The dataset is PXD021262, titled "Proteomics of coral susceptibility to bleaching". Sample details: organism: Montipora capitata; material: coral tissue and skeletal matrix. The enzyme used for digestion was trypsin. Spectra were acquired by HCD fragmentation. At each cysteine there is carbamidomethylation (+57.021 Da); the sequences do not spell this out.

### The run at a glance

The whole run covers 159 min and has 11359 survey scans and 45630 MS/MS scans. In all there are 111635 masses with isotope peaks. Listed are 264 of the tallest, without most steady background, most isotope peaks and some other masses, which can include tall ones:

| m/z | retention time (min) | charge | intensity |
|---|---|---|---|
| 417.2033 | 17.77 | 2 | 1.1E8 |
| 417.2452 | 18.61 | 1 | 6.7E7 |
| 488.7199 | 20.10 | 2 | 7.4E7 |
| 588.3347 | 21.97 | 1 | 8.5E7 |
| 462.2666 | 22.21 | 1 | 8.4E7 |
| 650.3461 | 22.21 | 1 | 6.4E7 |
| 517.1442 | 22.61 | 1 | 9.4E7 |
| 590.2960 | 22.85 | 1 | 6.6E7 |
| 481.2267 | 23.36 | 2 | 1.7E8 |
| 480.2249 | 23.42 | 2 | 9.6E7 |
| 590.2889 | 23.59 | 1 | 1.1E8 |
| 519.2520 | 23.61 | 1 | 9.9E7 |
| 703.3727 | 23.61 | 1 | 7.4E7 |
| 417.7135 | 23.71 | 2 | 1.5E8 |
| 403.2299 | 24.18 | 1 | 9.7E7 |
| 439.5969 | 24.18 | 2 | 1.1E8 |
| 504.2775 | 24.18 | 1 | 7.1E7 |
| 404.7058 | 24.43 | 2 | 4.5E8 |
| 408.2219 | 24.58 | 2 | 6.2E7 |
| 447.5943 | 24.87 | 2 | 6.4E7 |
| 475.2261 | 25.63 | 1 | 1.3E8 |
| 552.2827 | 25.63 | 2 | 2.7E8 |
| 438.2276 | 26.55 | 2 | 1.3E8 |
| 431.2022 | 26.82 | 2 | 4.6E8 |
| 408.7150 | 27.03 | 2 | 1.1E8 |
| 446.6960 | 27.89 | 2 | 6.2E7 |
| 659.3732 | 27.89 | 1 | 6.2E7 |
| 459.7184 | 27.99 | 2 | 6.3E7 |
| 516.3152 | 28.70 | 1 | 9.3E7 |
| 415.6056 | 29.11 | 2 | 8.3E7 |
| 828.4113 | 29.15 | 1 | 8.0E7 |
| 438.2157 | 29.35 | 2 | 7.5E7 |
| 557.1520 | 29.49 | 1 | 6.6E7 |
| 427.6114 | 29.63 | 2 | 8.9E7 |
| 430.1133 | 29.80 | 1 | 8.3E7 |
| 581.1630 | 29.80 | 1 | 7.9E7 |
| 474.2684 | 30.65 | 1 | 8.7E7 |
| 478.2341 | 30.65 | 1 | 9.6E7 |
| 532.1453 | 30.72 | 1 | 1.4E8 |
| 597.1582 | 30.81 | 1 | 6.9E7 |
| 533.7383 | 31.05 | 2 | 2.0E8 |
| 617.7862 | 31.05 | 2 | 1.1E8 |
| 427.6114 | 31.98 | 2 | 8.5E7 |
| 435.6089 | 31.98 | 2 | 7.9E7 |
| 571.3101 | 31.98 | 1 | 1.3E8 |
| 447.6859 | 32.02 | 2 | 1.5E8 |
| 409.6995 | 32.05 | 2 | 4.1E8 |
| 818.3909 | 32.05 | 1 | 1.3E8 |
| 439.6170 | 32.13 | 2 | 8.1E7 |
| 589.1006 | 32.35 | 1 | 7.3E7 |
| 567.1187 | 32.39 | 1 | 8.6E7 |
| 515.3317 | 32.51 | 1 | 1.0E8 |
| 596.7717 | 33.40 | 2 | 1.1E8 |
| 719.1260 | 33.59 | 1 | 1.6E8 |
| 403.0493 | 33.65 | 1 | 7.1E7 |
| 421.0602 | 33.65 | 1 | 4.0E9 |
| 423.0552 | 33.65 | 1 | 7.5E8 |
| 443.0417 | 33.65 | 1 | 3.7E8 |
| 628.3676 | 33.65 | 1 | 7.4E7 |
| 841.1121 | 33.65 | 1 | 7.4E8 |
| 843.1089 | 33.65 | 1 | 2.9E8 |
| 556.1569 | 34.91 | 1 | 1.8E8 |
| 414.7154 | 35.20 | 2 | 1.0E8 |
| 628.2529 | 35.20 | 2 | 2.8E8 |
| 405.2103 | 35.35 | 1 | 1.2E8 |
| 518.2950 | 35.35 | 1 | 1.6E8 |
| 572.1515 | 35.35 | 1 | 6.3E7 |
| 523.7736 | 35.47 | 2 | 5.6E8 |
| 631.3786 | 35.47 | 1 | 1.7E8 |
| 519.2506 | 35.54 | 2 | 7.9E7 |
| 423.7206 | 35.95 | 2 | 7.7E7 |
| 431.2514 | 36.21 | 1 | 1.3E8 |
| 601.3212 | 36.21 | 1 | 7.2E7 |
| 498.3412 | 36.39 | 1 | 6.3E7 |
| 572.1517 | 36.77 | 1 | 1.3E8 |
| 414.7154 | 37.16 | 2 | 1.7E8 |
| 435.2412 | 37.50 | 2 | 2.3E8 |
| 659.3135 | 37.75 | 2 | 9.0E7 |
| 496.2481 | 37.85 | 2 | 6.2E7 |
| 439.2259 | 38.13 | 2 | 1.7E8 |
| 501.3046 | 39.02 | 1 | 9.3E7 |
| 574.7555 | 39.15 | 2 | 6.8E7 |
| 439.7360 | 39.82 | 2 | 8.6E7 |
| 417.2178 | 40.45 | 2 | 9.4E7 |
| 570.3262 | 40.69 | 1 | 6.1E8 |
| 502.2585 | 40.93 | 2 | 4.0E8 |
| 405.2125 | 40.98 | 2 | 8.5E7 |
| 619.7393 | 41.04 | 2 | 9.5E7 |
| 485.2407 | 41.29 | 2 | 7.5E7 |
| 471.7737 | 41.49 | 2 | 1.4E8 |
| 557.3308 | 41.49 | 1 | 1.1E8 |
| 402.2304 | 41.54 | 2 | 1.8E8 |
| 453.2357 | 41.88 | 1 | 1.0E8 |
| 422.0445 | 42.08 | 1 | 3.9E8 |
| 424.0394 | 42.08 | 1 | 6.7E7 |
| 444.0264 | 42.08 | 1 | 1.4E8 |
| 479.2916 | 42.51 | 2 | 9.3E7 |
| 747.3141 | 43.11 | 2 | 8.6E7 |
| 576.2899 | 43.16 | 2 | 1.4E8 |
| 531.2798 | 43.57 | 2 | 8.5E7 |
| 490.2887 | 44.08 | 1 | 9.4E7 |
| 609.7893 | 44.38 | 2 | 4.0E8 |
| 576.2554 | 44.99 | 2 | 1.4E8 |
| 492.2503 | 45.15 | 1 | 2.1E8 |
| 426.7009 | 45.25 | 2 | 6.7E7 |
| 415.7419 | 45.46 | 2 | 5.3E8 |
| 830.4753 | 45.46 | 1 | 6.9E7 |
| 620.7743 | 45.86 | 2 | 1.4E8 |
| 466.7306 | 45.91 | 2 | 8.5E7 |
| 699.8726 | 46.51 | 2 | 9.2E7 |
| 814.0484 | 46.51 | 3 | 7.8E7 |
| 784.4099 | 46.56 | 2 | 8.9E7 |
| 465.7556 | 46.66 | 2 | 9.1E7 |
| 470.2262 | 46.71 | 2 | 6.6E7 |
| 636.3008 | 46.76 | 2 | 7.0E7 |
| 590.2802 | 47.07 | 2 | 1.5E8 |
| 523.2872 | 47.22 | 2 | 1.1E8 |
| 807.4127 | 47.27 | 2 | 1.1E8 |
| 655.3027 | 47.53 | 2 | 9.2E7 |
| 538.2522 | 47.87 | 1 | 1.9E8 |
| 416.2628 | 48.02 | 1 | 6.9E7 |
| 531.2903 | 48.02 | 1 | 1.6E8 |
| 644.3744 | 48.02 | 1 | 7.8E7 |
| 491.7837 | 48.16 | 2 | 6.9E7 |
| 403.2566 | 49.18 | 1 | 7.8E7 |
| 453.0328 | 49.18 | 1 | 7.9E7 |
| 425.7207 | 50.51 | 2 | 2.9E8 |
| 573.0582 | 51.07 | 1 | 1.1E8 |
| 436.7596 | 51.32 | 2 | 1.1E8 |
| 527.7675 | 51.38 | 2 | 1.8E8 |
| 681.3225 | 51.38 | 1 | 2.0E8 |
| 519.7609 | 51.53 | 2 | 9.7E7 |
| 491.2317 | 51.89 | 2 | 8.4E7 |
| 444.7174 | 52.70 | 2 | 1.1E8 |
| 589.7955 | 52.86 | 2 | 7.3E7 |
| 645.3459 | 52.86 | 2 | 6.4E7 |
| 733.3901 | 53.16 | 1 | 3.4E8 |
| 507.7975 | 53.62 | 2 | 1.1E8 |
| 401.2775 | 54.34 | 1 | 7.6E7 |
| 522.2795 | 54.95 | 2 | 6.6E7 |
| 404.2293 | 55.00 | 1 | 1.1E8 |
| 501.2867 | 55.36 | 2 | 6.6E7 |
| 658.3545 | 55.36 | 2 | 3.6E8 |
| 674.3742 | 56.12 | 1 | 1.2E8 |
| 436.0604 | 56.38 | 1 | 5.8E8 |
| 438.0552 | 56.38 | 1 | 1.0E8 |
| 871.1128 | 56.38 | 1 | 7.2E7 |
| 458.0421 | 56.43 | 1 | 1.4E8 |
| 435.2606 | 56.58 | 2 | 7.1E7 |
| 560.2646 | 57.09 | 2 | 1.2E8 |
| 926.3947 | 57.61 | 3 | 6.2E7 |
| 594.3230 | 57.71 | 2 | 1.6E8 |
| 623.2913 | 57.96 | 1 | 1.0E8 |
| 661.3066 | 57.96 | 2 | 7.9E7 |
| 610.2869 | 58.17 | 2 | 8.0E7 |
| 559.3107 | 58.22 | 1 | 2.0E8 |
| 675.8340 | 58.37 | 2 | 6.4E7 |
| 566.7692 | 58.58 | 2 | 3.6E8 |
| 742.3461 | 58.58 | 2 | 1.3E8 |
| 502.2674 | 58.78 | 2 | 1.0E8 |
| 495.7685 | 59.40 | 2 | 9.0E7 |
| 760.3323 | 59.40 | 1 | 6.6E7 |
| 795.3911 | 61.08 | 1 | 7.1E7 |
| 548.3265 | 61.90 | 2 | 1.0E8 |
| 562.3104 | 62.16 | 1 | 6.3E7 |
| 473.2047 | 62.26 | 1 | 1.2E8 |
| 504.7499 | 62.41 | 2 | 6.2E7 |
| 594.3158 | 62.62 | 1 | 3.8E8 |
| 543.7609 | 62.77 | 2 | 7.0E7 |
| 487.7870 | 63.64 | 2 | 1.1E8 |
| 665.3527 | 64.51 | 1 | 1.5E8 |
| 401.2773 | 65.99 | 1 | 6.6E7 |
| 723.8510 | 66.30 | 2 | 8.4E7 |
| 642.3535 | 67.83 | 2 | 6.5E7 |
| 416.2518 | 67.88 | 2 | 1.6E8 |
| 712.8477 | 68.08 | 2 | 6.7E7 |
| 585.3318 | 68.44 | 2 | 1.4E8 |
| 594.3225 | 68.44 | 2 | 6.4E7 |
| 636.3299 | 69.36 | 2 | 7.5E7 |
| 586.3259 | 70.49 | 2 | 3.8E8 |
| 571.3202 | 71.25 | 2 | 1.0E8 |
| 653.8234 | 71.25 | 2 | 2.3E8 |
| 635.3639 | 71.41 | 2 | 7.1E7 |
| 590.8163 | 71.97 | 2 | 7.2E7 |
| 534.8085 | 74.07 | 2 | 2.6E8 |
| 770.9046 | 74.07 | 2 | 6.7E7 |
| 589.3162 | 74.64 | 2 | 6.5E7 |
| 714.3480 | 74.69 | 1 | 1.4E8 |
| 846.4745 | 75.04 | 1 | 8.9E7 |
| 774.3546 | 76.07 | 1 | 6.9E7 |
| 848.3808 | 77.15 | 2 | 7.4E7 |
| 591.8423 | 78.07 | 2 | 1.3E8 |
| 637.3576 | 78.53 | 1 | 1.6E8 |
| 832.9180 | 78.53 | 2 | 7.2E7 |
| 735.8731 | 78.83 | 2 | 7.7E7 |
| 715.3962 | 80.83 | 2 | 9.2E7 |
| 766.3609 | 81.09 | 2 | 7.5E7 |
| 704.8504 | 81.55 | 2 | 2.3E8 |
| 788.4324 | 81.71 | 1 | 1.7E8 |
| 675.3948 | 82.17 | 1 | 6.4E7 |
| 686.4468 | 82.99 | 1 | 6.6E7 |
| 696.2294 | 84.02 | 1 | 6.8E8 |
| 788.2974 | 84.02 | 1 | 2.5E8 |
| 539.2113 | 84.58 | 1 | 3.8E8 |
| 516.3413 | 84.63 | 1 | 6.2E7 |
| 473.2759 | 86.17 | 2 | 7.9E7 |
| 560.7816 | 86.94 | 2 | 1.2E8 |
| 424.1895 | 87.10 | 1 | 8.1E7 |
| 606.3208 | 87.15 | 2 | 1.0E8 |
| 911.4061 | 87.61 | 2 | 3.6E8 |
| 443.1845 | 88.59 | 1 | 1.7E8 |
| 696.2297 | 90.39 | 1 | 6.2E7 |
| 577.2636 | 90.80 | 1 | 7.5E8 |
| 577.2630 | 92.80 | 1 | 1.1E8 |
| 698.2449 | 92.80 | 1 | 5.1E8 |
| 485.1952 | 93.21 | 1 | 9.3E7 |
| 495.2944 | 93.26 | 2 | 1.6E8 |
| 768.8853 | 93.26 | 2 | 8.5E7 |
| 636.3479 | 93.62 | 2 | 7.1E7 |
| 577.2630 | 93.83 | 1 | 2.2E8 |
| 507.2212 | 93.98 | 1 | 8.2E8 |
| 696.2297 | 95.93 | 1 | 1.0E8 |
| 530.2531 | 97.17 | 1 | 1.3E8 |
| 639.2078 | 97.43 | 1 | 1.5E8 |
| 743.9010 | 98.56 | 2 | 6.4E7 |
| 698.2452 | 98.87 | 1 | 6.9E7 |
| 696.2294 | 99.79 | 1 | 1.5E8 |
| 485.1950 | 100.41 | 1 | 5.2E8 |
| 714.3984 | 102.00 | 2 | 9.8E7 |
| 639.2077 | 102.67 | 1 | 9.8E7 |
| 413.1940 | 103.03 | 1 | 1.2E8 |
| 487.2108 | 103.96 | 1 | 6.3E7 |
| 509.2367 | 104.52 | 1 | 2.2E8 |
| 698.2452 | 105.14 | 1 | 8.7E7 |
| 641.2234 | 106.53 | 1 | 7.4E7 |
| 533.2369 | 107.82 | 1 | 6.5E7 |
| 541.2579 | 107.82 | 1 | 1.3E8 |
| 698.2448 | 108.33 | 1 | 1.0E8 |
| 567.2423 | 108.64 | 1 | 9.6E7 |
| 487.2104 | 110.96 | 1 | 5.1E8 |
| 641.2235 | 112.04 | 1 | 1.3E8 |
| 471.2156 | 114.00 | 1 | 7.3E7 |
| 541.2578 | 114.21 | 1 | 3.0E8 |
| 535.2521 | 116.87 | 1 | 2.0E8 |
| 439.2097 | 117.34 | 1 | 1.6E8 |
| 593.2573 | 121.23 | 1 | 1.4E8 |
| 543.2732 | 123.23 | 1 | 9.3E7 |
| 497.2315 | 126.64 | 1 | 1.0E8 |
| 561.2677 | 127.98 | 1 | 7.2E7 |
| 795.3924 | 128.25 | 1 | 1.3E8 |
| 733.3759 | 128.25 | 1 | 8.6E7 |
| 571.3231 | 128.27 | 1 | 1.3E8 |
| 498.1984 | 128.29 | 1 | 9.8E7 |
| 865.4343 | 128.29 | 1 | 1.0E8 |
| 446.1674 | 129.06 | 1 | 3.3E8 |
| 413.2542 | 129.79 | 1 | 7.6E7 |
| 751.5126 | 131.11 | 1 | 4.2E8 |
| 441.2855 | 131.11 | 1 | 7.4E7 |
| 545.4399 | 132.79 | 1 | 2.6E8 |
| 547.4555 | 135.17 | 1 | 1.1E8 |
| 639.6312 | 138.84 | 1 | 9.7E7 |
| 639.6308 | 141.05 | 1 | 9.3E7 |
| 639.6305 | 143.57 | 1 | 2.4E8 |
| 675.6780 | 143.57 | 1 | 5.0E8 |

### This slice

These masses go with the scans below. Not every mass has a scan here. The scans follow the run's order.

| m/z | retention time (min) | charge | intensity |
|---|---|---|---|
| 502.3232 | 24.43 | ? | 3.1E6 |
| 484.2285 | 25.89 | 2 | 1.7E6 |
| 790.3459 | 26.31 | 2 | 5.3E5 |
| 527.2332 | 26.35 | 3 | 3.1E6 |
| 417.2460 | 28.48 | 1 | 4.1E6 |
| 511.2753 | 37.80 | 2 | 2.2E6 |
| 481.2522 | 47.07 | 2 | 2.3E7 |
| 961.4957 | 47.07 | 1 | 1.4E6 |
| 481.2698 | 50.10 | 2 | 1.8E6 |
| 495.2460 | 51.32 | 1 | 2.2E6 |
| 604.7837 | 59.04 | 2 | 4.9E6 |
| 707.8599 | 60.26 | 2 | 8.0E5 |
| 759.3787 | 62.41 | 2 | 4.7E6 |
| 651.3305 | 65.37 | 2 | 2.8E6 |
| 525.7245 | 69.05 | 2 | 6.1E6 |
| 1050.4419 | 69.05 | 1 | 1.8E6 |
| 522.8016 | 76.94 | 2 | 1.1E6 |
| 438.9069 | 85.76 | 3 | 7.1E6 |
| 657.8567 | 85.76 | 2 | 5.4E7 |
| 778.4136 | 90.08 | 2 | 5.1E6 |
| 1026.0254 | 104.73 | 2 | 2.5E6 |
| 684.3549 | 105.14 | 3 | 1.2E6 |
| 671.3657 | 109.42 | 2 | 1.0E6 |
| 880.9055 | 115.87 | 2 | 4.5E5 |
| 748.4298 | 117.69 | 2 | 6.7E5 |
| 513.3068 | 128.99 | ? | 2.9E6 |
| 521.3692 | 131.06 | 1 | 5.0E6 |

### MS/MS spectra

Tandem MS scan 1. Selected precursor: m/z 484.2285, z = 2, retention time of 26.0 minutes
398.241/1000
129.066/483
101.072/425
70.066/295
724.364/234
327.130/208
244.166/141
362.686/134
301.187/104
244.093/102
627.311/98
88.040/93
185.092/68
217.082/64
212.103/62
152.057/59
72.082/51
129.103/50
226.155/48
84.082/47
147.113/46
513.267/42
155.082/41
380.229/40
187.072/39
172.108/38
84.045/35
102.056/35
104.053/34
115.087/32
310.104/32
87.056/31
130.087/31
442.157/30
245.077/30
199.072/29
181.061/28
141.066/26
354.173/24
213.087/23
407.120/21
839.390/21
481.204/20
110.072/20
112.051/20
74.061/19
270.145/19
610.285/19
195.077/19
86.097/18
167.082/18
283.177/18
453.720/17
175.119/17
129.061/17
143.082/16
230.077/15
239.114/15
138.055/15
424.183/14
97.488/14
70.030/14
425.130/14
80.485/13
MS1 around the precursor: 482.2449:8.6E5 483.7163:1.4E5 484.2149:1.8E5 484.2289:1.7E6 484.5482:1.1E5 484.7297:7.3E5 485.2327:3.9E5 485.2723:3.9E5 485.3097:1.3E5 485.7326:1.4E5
ID: GADPNDPGPK, secure, 99%
Ions assigned: y1 (147.11), y2 (244.17), y3 (301.19), y4 (398.24), y5 (513.27), y6 (627.31), y7 (724.36), y7(2+) (362.69), y8 (839.39), b2 (129.07), b3 (244.09), y1-18 (129.10), y1-17 (130.09), y2-18 (226.16), y3-18 (283.18), y4-18 (380.23), y6-17 (610.29), y7-17(2+) (354.17), a2 (101.07), internal-PG (155.08), internal-DP-28 (185.09), internal-AD (187.07), internal-PN (212.10), internal-DP (213.09), internal-ND (230.08), internal-DPN (327.13), internal-PNDP (424.18), internal-DPND (442.16), internal-PNDPG (481.20), imm. P (70.07), imm. K-17 (84.08), imm. N (87.06), imm. D (88.04)

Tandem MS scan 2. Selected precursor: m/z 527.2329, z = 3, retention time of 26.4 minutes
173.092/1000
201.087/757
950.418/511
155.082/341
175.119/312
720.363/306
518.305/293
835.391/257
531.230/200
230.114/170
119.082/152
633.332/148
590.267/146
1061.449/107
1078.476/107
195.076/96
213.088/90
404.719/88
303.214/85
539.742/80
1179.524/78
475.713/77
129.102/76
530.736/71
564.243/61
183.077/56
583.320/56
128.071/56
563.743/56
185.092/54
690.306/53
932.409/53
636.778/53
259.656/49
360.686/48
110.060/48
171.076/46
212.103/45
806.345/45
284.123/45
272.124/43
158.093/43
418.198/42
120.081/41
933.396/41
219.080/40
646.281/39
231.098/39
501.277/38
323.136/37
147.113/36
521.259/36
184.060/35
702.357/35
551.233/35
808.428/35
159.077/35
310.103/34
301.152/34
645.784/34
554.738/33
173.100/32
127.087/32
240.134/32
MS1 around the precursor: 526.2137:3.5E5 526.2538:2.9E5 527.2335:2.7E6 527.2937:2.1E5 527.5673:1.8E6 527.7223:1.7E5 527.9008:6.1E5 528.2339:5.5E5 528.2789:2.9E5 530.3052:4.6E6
ID: AEAETQDDSDSQKR, secure, 99%
Ions assigned: y1 (175.12), y2 (303.21), y4 (518.31), y4(2+) (259.66), y5 (633.33), y6 (720.36), y6(2+) (360.69), y7 (835.39), y7(2+) (418.20), y8 (950.42), y8(2+) (475.71), y9 (1078.48), y9(2+) (539.74), y10 (1179.52), y10(2+) (590.27), y12(2+) (690.31), b2 (201.09), b3 (272.12), y1-17 (158.09), y4-17 (501.28), y6-18 (702.36), y8-18 (932.41), y8-17 (933.40), y9-17 (1061.45), y9-18(2+) (530.74), y9-17(2+) (531.23), y11-18(2+) (645.78), b2-18 (183.08), a2 (173.09), internal-TQ-18 (212.10), internal-ET-18 (213.09), internal-TQ (230.11), internal-ET (231.10), y11-18(2+) 13C (646.28)

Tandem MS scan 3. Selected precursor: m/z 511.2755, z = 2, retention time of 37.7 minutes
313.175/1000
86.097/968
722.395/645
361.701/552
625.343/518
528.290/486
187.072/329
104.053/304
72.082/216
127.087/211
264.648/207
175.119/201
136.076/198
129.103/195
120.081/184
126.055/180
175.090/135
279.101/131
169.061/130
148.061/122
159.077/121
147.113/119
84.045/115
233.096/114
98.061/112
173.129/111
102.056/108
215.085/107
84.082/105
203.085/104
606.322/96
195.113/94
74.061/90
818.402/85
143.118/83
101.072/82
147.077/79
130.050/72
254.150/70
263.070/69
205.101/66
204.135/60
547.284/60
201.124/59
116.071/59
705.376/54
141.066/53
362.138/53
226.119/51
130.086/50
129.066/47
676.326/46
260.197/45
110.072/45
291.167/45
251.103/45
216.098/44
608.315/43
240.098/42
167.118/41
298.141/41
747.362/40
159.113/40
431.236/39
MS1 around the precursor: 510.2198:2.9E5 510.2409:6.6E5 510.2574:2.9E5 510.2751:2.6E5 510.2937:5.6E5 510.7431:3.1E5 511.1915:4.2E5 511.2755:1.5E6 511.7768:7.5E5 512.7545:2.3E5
ID: EGIPPPQQR, secure, 99%
Ions assigned: y1 (175.12), y3 (431.24), y4 (528.29), y4(2+) (264.65), y5 (625.34), y5(2+) (313.18), y6 (722.40), y6(2+) (361.70), b2 (187.07), y5-17 (608.32), y6-17 (705.38), b2-18 (169.06), a1 (102.06), a2 (159.08), internal-PP-28 (167.12), internal-PP (195.11), internal-PQ (226.12), imm. E-18 (84.05), imm. L/I (86.10), imm. Q (101.07)

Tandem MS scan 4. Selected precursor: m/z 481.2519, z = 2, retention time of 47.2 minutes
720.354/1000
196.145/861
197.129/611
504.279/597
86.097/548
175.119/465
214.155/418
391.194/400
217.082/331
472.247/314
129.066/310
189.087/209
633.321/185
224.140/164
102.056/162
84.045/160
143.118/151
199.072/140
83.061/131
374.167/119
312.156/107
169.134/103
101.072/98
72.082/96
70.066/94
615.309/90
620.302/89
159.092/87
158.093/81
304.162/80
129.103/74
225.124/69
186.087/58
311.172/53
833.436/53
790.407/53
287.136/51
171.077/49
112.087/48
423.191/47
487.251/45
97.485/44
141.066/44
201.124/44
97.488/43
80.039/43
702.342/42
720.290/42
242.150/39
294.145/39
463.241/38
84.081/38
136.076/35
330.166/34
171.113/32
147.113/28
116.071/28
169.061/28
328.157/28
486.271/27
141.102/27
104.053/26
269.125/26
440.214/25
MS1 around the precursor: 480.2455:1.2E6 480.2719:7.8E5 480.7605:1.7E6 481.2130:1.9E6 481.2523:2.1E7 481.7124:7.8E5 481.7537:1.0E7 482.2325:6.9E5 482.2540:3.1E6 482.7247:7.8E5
ID: QISEISER, secure, 99%
Ions assigned: y1 (175.12), y2 (304.16), y3 (391.19), y4 (504.28), y5 (633.32), y6 (720.35), y7 (833.44), b2 (242.15), y1-17 (158.09), y2-17 (287.14), y3-17 (374.17), y4-18 (486.27), y4-17 (487.25), y5-18 (615.31), y6-18 (702.34), b2-18 (224.14), b2-17 (225.12), b3-18 (311.17), b3-17 (312.16), b4-18 (440.21), a1 (101.07), a2 (214.16), p-18(2+) (472.25), internal-SE-28 (189.09), internal-SE-18 (199.07), internal-IS (201.12), internal-SE (217.08), internal-ISE (330.17), imm. E-18 (84.05), imm. L/I (86.10), imm. E (102.06), imm. R-17 (112.09)

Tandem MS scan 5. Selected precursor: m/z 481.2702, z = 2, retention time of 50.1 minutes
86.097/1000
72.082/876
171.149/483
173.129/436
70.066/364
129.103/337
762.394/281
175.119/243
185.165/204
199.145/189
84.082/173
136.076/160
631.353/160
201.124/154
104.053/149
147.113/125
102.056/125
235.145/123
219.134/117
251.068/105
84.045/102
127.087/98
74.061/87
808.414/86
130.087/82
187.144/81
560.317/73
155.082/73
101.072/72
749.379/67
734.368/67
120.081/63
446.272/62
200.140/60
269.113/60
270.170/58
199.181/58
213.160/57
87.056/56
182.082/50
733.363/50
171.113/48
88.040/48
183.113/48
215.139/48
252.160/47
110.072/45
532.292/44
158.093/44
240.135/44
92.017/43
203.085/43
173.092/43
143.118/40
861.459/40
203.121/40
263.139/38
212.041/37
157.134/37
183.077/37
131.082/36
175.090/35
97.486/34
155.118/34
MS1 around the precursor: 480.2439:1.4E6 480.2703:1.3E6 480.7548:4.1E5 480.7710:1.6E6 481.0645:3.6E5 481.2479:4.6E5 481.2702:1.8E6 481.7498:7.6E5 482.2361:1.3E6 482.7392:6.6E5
ID: VVMANSAIR with an M+1 precursor, secure, 99%
Ions assigned: y1 (175.12), y4 (446.27), y5 (560.32), y6 (631.35), y7 (762.39), y8 (861.46), b2 (199.15), y1-17 (158.09), a2 (171.15), internal-MA-28 (175.09), internal-MA (203.09), imm. V (72.08), imm. L/I (86.10), imm. N (87.06), imm. M (104.05)

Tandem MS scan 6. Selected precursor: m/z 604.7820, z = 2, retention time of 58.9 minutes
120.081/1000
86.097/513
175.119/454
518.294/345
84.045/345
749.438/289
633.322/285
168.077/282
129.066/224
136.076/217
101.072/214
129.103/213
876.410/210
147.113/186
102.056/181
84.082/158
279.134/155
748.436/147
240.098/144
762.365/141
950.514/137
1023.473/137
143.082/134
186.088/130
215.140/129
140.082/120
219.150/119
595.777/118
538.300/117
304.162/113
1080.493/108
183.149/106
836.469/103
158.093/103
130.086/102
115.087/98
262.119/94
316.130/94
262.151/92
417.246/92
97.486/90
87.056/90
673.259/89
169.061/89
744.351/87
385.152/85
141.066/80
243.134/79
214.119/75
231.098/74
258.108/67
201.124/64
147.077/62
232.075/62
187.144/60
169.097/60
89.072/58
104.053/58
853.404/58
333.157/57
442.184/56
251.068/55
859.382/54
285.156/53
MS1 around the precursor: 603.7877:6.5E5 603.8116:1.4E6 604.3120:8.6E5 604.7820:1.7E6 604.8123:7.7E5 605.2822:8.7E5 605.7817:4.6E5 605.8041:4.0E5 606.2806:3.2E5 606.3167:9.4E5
ID: unidentified

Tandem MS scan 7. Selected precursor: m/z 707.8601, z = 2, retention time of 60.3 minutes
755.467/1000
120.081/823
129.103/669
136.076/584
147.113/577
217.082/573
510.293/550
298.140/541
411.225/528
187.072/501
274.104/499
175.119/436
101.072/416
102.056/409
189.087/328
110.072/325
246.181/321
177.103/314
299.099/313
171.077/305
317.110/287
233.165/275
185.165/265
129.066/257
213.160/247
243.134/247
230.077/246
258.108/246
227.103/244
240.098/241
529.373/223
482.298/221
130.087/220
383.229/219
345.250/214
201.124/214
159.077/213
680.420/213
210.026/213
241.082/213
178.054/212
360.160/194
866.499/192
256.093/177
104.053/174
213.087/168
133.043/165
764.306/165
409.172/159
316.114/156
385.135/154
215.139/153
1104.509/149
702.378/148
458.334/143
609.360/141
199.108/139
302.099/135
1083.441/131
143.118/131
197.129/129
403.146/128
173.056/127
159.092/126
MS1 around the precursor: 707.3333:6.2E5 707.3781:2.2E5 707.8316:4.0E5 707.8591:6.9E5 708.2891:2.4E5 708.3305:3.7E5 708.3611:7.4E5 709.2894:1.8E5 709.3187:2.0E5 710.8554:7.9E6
ID: TDGEEQPEALVVK, secure, 99%
Ions assigned: y1 (147.11), y2 (246.18), y3 (345.25), y4 (458.33), y5 (529.37), y7 (755.47), b2 (217.08), b3 (274.10), b4 (403.15), y1-18 (129.10), y1-17 (130.09), y8-17 (866.50), b3-18 (256.09), b4-18 (385.14), a2 (189.09), internal-PEA (298.14), internal-DGE (302.10), internal-GEE (316.11), internal-PEAL (411.23), internal-PEALV (510.29), internal-PEALVV (609.36), imm. Q (101.07), imm. E (102.06)

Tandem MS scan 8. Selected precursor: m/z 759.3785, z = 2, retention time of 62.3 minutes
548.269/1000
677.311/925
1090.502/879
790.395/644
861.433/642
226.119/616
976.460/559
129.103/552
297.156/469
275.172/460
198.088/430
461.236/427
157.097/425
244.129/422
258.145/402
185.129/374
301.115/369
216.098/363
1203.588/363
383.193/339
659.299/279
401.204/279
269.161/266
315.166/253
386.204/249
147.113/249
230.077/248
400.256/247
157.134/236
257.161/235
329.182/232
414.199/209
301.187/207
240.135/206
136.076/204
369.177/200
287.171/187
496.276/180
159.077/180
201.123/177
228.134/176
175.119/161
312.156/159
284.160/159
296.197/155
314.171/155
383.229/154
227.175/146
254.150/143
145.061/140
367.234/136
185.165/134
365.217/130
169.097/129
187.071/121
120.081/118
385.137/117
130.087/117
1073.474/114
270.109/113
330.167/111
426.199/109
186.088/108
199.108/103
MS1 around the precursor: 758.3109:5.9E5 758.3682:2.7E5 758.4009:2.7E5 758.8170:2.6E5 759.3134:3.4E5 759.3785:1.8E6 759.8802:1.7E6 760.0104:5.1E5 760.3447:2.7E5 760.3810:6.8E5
ID: VGSALNDAIESGEQK, secure, 99%
Ions assigned: y1 (147.11), y2 (275.17), y4 (461.24), y5 (548.27), y6 (677.31), y7 (790.40), y8 (861.43), y9 (976.46), y10 (1090.50), y11 (1203.59), b2 (157.10), b3 (244.13), b4 (315.17), y1-17 (130.09), y2-18 (257.16), y2-17 (258.15), y3-18 (386.20), y6-18 (659.30), y10-17 (1073.47), b3-18 (226.12), b4-18 (297.16), a2 (129.10), a4 (287.17), internal-GS (145.06), internal-AL-28 (157.13), internal-SA (159.08), internal-AL (185.13), internal-DA (187.07), internal-GSA-18 (198.09), internal-GSA (216.10), internal-LN (228.13), internal-ND (230.08), internal-NDA (301.12), internal-IES-18 (312.16), internal-AIE (314.17), internal-GSAL (329.18), internal-IES (330.17), internal-AIES (401.20), internal-ALND (414.20)

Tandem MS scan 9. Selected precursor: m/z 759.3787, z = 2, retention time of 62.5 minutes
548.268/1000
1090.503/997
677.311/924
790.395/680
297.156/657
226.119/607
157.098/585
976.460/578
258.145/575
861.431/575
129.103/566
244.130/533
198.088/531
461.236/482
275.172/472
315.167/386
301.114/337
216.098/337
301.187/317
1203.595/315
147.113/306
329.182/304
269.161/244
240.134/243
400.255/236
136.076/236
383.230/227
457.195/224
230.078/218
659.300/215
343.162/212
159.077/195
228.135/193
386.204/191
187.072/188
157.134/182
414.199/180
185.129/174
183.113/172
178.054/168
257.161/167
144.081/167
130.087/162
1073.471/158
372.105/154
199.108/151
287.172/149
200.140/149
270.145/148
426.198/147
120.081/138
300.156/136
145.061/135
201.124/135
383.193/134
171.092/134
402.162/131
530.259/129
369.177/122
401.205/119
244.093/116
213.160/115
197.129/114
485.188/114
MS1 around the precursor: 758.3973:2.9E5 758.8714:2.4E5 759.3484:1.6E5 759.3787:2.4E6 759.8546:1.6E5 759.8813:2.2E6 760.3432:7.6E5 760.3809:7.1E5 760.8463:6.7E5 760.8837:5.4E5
Same precursor as scan 8 and at about the same time. The peaks in common include that scan's y4, y5, y6, y7, y8, y9, y10 and y11.
ID: VGSALNDAIESGEQK, secure, 99%
Ions assigned: y1 (147.11), y2 (275.17), y4 (461.24), y5 (548.27), y6 (677.31), y7 (790.40), y8 (861.43), y9 (976.46), y10 (1090.50), y11 (1203.60), b2 (157.10), b3 (244.13), b4 (315.17), y1-17 (130.09), y2-18 (257.16), y2-17 (258.15), y3-18 (386.20), y5-18 (530.26), y6-18 (659.30), y10-17 (1073.47), b3-18 (226.12), b4-18 (297.16), a2 (129.10), a4 (287.17), internal-GS (145.06), internal-AL-28 (157.13), internal-SA (159.08), internal-AL (185.13), internal-DA (187.07), internal-GSA-18 (198.09), internal-LN-28 (200.14), internal-GSA (216.10), internal-LN (228.14), internal-ND (230.08), internal-DAI (300.16), internal-NDA (301.11), internal-GSAL (329.18), internal-LND (343.16), internal-AIES (401.21), internal-SGEQ (402.16), internal-ALND (414.20)

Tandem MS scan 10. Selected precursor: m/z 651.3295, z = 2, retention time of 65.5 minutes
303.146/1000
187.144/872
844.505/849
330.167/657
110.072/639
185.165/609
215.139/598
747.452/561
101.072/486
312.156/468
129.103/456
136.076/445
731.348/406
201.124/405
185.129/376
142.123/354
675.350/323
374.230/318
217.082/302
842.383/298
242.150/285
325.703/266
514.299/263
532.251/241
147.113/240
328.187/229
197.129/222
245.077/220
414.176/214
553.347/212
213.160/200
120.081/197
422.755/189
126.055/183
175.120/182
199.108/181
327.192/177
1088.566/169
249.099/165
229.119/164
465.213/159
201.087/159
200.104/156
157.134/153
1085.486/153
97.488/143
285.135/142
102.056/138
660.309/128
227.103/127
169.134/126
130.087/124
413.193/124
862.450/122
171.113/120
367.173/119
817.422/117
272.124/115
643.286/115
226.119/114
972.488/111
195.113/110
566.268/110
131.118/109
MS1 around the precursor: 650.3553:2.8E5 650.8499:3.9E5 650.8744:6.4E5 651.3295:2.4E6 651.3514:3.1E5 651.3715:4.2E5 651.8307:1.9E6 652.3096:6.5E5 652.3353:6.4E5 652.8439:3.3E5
ID: ITDLQAQTQHF, secure, 99%
Ions assigned: y2 (303.15), y4 (532.25), y5 (660.31), y6 (731.35), y8 (972.49), b2 (215.14), b3 (330.17), y2-18 (285.14), y3-18 (413.19), y3-17 (414.18), y5-17 (643.29), y7-17 (842.38), b2-18 (197.13), b3-18 (312.16), a2 (187.14), internal-TQH (367.17), imm. Q (101.07), imm. H (110.07), imm. F (120.08)

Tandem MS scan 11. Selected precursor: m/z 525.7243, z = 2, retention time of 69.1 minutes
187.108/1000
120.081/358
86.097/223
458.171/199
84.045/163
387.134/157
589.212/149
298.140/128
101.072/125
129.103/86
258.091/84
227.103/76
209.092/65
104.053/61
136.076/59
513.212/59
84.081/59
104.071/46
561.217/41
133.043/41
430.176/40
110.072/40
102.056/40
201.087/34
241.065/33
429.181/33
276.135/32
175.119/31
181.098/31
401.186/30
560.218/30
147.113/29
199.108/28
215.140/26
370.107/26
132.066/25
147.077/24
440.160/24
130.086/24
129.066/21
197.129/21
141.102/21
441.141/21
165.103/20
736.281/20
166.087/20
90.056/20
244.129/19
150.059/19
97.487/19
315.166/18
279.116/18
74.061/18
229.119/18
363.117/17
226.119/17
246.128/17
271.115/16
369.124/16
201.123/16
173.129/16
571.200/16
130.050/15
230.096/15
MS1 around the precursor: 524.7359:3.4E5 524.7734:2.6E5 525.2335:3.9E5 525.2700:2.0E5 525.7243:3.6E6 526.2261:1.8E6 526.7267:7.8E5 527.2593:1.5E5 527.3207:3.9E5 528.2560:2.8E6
ID: CPEAMFQPA, secure, 99%
Ions assigned: y1 (90.06), y2 (187.11), y3 (315.17), b2 (258.09), b3 (387.13), b4 (458.17), b5 (589.21), b6 (736.28), y3-17 (298.14), b3-18 (369.12), b4-18 (440.16), b5-18 (571.20), a1 (133.04), a2 (230.10), a4 (430.18), a5 (561.22), internal-PE-28 (199.11), internal-EA (201.09), internal-PE-18 (209.09), internal-QP (226.12), internal-PE (227.10), internal-FQ (276.14), internal-MF (279.12), internal-PEAM (429.18), imm. E-18 (84.05), imm. Q (101.07), imm. E (102.06), imm. M (104.05), imm. F (120.08)

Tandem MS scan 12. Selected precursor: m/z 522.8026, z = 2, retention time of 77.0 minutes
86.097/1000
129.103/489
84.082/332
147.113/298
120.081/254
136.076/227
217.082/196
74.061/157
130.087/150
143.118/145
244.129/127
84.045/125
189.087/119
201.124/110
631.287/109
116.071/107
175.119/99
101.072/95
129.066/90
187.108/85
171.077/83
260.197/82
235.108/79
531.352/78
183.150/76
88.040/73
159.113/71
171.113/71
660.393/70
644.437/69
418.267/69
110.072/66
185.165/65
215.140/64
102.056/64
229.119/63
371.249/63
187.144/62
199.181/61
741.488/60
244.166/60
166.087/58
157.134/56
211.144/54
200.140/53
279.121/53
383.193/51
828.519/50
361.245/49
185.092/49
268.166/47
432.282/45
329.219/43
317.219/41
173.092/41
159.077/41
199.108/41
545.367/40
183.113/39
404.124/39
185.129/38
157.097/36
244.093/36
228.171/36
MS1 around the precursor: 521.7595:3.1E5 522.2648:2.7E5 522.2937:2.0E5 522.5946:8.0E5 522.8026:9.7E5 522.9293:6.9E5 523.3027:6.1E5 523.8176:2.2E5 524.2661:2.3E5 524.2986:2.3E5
ID: TDSPLLTGLK, secure, 99%
Ions assigned: y1 (147.11), y2 (260.20), y3 (317.22), y4 (418.27), y5 (531.35), y6 (644.44), y7 (741.49), y7(2+) (371.25), y8 (828.52), b2 (217.08), y1-18 (129.10), y1-17 (130.09), a1 (74.06), a2 (189.09), imm. K-17 (84.08), imm. L/I (86.10), imm. D (88.04)

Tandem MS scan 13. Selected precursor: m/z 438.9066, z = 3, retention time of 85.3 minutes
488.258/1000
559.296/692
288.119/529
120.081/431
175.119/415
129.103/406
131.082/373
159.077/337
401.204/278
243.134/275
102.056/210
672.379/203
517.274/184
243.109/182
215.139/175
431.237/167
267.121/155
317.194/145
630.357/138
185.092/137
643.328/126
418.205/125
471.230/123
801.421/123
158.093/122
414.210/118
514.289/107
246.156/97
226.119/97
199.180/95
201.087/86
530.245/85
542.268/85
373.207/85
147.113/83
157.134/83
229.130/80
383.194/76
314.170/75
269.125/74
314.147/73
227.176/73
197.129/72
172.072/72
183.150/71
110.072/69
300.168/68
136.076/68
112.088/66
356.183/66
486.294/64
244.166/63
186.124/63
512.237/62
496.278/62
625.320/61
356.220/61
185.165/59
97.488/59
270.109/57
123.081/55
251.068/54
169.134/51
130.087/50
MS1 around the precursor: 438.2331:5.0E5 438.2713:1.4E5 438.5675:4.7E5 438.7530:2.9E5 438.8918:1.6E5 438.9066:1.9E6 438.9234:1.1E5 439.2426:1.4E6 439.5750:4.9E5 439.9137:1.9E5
ID: SAEILELAGNAAR, secure, 99%
Ions assigned: y1 (175.12), y2 (246.16), y3 (317.19), y4 (431.24), y5 (488.26), y6 (559.30), y7 (672.38), y8 (801.42), b2 (159.08), b3 (288.12), b4 (401.20), b5 (514.29), b6 (643.33), y1-17 (158.09), y2-17 (229.13), y3-17 (300.17), y4-17 (414.21), y5-17 (471.23), y6-17 (542.27), b3-18 (270.11), b4-18 (383.19), b5-18 (496.28), b6-18 (625.32), a2 (131.08), a4 (373.21), a5 (486.29), internal-GN (172.07), internal-IL-28 (199.18), internal-AE (201.09), internal-EI-28 (215.14), internal-IL (227.18), internal-AGN (243.11), internal-EI (243.13), internal-AGNA (314.15), internal-AEI (314.17), internal-EIL (356.22), imm. E (102.06), imm. R-17 (112.09)

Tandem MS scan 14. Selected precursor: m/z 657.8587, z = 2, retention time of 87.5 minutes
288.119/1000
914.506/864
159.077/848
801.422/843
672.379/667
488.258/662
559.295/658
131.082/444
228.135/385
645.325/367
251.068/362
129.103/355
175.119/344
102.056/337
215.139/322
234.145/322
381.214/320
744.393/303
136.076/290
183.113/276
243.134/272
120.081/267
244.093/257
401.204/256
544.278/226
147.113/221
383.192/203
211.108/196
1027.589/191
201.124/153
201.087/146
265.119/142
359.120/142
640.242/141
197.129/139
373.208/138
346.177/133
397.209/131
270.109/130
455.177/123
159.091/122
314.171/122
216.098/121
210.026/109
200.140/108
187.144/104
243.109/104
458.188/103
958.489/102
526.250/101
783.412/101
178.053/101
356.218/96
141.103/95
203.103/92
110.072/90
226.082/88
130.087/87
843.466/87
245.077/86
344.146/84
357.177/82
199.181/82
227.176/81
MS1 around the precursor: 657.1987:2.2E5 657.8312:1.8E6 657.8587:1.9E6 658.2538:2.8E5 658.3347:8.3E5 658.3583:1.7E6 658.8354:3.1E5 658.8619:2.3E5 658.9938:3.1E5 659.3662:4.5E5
Same neutral mass as scan 13, in a different charge state, but 2 min later. Recurring here: that scan's b2, b3, b4, y1, y5, y6, y7 and y8.
ID: SAEILELAGNAAR, secure, 99%
Ions assigned: y1 (175.12), y5 (488.26), y6 (559.30), y7 (672.38), y8 (801.42), y9 (914.51), y10 (1027.59), b2 (159.08), b3 (288.12), b4 (401.20), y8-18 (783.41), b3-18 (270.11), b4-18 (383.19), a2 (131.08), a4 (373.21), internal-IL-28 (199.18), internal-AE (201.09), internal-EI-28 (215.14), internal-IL (227.18), internal-AGN (243.11), internal-EI (243.13), internal-AEI (314.17), internal-EIL (356.22), imm. E (102.06)

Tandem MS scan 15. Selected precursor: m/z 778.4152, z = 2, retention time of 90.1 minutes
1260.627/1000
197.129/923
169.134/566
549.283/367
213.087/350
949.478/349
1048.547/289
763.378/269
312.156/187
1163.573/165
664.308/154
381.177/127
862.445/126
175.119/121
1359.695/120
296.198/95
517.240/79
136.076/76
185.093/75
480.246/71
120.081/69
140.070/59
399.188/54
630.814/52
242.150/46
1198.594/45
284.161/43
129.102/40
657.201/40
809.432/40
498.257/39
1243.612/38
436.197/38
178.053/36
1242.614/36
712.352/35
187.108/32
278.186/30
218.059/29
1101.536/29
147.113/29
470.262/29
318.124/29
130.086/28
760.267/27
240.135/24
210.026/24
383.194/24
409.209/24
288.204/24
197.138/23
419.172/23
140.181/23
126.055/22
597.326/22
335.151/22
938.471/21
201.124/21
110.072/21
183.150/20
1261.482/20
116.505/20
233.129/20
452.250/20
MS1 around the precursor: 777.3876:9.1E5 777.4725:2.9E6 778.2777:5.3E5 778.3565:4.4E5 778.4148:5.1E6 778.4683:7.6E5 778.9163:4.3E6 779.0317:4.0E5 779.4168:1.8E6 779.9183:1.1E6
ID: VPVPDVSVVDLTCR, secure, 99%
Ions assigned: y1 (175.12), y2 (335.15), y3 (436.20), y4 (549.28), y5 (664.31), y6 (763.38), y7 (862.45), y8 (949.48), y9 (1048.55), y10 (1163.57), y11 (1260.63), y11(2+) (630.81), y12 (1359.70), b2 (197.13), b3 (296.20), y2-17 (318.12), y3-17 (419.17), y11-18 (1242.61), b3-18 (278.19), a2 (169.13), internal-PD-28 (185.09), internal-VS (187.11), internal-PD (213.09), internal-VPD (312.16), internal-PDVS (399.19), internal-PVPD (409.21), internal-PDVSV (498.26), internal-PDVSVV (597.33), y11-18 13C (1243.61)

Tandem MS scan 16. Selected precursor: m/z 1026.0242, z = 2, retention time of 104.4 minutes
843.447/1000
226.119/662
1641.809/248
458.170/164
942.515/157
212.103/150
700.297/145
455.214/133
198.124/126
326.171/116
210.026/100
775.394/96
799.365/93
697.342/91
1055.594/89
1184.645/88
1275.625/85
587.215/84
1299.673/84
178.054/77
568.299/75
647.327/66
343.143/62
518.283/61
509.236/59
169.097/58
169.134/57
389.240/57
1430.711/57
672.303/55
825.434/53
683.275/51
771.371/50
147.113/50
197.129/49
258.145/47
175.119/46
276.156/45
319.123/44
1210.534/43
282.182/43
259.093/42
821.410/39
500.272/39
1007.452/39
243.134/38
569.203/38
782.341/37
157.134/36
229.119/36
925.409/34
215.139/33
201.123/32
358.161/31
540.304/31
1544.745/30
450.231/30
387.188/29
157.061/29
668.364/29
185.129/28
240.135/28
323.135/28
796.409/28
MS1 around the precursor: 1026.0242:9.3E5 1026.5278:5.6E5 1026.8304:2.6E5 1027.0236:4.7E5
ID: ALPQPNMDELVPVEELEK, secure, 99%
Ions assigned: y1 (147.11), y2 (276.16), y3 (389.24), y4 (518.28), y5 (647.33), y7 (843.45), y8 (942.52), y9 (1055.59), y10 (1184.65), y11 (1299.67), y12 (1430.71), y13 (1544.75), y14 (1641.81), y14(2+) (821.41), b2 (185.13), b3 (282.18), y2-18 (258.15), y4-18 (500.27), y7-18 (825.43), a2 (157.13), internal-VP-28 (169.13), internal-VP (197.13), internal-PQ-28 (198.12), internal-VE-28 (201.12), internal-PN (212.10), internal-EL-28 (215.14), internal-PQ (226.12), internal-VE (229.12), internal-EL (243.13), internal-EE (259.09), internal-PVE (326.17), internal-PNM (343.14), internal-DEL (358.16), internal-PVEE (455.21), internal-PNMD (458.17), internal-PVEEL (568.30), internal-PNMDE (587.22), internal-PVEELE (697.34), internal-PNMDEL (700.30)

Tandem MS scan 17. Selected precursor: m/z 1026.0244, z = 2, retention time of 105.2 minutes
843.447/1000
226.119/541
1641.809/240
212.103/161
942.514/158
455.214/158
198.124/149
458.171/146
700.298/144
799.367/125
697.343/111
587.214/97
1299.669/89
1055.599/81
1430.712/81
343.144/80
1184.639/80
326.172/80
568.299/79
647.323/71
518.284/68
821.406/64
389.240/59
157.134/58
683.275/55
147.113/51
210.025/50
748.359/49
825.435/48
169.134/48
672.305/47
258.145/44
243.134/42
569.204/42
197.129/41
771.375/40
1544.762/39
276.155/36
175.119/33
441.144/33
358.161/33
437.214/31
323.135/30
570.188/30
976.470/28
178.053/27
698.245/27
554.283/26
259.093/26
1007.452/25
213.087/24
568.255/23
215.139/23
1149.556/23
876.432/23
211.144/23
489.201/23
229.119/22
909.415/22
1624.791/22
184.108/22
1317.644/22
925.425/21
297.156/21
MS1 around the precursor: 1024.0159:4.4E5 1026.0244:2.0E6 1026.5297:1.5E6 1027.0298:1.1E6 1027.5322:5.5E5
The same precursor as scan 16. The peaks in common include scan 16's y8, y9, y10, y11, y12, y13, y14 and y14(2+).
ID: ALPQPNMDELVPVEELEK, secure, 99%
Ions assigned: y1 (147.11), y2 (276.16), y3 (389.24), y4 (518.28), y5 (647.32), y7 (843.45), y8 (942.51), y9 (1055.60), y10 (1184.64), y11 (1299.67), y12 (1430.71), y13 (1544.76), y14 (1641.81), y14(2+) (821.41), y2-18 (258.15), y7-18 (825.44), y14-17 (1624.79), y15-18(2+) (876.43), a2 (157.13), internal-VP-28 (169.13), internal-PN-28 (184.11), internal-VP (197.13), internal-PQ-28 (198.12), internal-LP (211.14), internal-PN (212.10), internal-EL-28 (215.14), internal-PQ (226.12), internal-VE (229.12), internal-EL (243.13), internal-EE (259.09), internal-PVE (326.17), internal-PNM (343.14), internal-DEL (358.16), internal-PQPN (437.21), internal-PVEE (455.21), internal-PNMD (458.17), internal-MDEL (489.20), internal-PQPNM (568.26), internal-PVEEL (568.30), internal-PNMDE (587.21), internal-PVEELE (697.34), internal-PNMDEL (700.30)

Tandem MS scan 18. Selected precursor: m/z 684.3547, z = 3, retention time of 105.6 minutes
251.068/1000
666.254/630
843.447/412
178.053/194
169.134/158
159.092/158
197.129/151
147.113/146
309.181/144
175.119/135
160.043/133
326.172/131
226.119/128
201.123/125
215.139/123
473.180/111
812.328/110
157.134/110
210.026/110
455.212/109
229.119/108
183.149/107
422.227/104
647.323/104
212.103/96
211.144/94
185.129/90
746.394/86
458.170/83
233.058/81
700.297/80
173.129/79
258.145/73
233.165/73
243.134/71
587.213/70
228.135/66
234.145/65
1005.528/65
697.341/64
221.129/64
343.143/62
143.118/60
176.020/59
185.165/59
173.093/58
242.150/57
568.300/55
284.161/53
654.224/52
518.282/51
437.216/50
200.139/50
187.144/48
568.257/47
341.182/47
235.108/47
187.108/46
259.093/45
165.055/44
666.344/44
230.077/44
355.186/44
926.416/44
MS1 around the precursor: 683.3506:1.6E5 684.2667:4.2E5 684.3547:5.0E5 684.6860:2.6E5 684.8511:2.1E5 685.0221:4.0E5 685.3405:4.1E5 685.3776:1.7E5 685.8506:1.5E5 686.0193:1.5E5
Same neutral mass as scan 17, at another charge and at about the same time. Recurring here: scan 17's y1, y4, y5 and y7.
ID: ALPQPNMDELVPVEELEK, probable, 90%
Ions assigned: y1 (147.11), y4 (518.28), y5 (647.32), y6 (746.39), y7 (843.45), y7(2+) (422.23), b2 (185.13), y2-18 (258.15), a2 (157.13)

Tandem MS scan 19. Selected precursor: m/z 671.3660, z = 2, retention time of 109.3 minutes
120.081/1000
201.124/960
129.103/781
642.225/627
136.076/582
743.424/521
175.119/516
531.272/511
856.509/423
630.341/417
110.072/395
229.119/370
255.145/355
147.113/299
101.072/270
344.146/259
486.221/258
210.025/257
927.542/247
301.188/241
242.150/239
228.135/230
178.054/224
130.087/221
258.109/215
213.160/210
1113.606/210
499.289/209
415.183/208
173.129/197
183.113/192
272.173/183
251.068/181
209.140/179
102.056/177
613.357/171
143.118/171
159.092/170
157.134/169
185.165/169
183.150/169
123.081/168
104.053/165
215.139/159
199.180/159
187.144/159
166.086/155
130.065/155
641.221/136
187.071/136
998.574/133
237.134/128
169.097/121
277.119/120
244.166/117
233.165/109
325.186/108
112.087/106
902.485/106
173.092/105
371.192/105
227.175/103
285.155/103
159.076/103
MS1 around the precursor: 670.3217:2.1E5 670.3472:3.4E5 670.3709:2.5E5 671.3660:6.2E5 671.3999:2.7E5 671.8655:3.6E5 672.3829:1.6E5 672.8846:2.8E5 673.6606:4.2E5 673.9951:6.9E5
ID: DIDAAILVGAMPR, secure, 99%
Ions assigned: y1 (175.12), y2 (272.17), y5 (531.27), y6 (630.34), y7 (743.42), y8 (856.51), y9 (927.54), y11 (1113.61), b2 (229.12), b3 (344.15), b4 (415.18), b5 (486.22), y2-17 (255.15), a2 (201.12), internal-VGA (228.14), internal-DAA (258.11), internal-IDAA (371.19), imm. M (104.05), imm. R-17 (112.09)

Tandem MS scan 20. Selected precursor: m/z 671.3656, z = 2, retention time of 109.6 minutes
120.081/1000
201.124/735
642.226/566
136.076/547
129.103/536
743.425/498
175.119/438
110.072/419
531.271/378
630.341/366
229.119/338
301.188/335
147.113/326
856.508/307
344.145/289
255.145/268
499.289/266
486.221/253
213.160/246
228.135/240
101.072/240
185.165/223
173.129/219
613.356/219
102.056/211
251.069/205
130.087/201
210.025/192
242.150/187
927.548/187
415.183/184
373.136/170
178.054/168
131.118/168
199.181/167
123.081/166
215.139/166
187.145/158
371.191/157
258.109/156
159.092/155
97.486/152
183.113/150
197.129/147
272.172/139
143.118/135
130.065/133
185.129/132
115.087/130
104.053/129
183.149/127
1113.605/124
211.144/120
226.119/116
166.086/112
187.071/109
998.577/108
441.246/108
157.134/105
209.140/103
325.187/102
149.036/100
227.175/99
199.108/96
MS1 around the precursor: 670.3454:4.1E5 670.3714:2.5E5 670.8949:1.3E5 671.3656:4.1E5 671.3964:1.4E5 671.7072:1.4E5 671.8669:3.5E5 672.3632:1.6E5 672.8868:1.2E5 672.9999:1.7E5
Same precursor as scan 19 and at about the same time. The peaks in common include that scan's y1, y2, y5, y6, y7, y8, y9 and y11.
ID: DIDAAILVGAMPR, secure, 99%
Ions assigned: y1 (175.12), y2 (272.17), y5 (531.27), y6 (630.34), y7 (743.43), y8 (856.51), y9 (927.55), y10 (998.58), y11 (1113.61), b2 (229.12), b3 (344.15), b4 (415.18), b5 (486.22), y2-17 (255.15), a2 (201.12), internal-VGA (228.14), internal-DAA (258.11), internal-IDAA (371.19), imm. M (104.05)

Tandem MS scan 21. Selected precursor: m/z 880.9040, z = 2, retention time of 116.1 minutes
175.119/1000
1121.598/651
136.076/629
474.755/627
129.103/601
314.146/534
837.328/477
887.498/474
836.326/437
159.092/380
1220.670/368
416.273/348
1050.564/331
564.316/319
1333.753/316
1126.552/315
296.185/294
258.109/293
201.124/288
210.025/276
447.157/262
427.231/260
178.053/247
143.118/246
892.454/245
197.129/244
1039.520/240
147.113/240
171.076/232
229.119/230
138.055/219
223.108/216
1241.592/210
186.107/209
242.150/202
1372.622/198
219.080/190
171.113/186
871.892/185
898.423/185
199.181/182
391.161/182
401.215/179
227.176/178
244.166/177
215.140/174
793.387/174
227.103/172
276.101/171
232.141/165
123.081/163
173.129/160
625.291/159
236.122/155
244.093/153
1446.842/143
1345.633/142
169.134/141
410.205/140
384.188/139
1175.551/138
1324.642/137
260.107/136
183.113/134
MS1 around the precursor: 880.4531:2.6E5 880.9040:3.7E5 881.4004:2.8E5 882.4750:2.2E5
ID: RRHNSTTEGSDSEER, outside chance, 25%; or VEWSSSSVFFSGGMPR with an M+1 precursor, outside chance, 15%; or another sequence or form, uncertain, 60%
Different peptides fit this precursor.
Ions assigned, assuming the first: y1 (175.12), b4 (564.32), b7(2+) (427.23), b9 (1039.52), b10 (1126.55), b11 (1241.59), b2-17 (296.19), p-18(2+) (871.89)

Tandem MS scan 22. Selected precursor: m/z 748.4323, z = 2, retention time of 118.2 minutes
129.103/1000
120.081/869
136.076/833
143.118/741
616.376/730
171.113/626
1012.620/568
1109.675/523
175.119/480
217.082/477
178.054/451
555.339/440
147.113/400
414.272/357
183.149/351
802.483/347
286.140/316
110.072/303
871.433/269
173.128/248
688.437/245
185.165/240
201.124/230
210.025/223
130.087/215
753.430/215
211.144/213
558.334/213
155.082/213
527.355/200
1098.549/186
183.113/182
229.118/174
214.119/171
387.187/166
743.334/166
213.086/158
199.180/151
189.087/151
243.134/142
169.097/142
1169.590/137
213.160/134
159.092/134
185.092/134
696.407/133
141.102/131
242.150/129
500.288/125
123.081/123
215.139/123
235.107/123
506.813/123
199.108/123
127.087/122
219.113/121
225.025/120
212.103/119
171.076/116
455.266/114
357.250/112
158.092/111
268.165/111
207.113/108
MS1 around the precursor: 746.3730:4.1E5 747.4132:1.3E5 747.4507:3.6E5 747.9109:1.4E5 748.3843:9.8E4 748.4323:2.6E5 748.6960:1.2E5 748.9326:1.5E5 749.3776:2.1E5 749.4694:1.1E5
ID: GIDTPPIFQLGPIK, secure, 99%
Ions assigned: y1 (147.11), y3 (357.25), y4 (414.27), y5 (527.36), y7 (802.48), y9 (1012.62), y9(2+) (506.81), y10 (1109.68), y10(2+) (555.34), b2 (171.11), b3 (286.14), b4 (387.19), y1-18 (129.10), y1-17 (130.09), a2 (143.12), internal-LGP (268.17), internal-PPIF (455.27), internal-PPIFQL (696.41), imm. F (120.08)

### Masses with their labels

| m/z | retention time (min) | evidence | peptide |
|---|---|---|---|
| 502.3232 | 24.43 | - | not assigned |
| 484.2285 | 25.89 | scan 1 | GADPNDPGPK |
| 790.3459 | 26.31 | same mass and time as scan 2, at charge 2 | AEAETQDDSDSQKR |
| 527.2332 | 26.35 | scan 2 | AEAETQDDSDSQKR |
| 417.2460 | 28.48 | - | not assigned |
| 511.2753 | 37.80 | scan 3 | EGIPPPQQR |
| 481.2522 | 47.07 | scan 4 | QISEISER |
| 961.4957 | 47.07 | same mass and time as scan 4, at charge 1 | QISEISER |
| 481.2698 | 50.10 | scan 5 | VVMANSAIR with an M+1 precursor |
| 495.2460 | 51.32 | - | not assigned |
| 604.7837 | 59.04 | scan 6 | not assigned |
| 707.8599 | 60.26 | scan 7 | TDGEEQPEALVVK |
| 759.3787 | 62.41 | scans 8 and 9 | VGSALNDAIESGEQK |
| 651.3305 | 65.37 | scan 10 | ITDLQAQTQHF |
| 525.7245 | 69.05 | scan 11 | CPEAMFQPA |
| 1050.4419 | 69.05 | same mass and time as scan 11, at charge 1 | CPEAMFQPA |
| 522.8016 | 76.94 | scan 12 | TDSPLLTGLK |
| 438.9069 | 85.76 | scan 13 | SAEILELAGNAAR |
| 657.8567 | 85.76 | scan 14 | SAEILELAGNAAR |
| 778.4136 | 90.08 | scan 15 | VPVPDVSVVDLTCR |
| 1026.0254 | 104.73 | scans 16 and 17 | ALPQPNMDELVPVEELEK |
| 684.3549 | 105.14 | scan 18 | ALPQPNMDELVPVEELEK |
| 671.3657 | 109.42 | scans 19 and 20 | DIDAAILVGAMPR |
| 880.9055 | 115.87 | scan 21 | RRHNSTTEGSDSEER (only a guess) |
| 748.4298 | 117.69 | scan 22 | GIDTPPIFQLGPIK |
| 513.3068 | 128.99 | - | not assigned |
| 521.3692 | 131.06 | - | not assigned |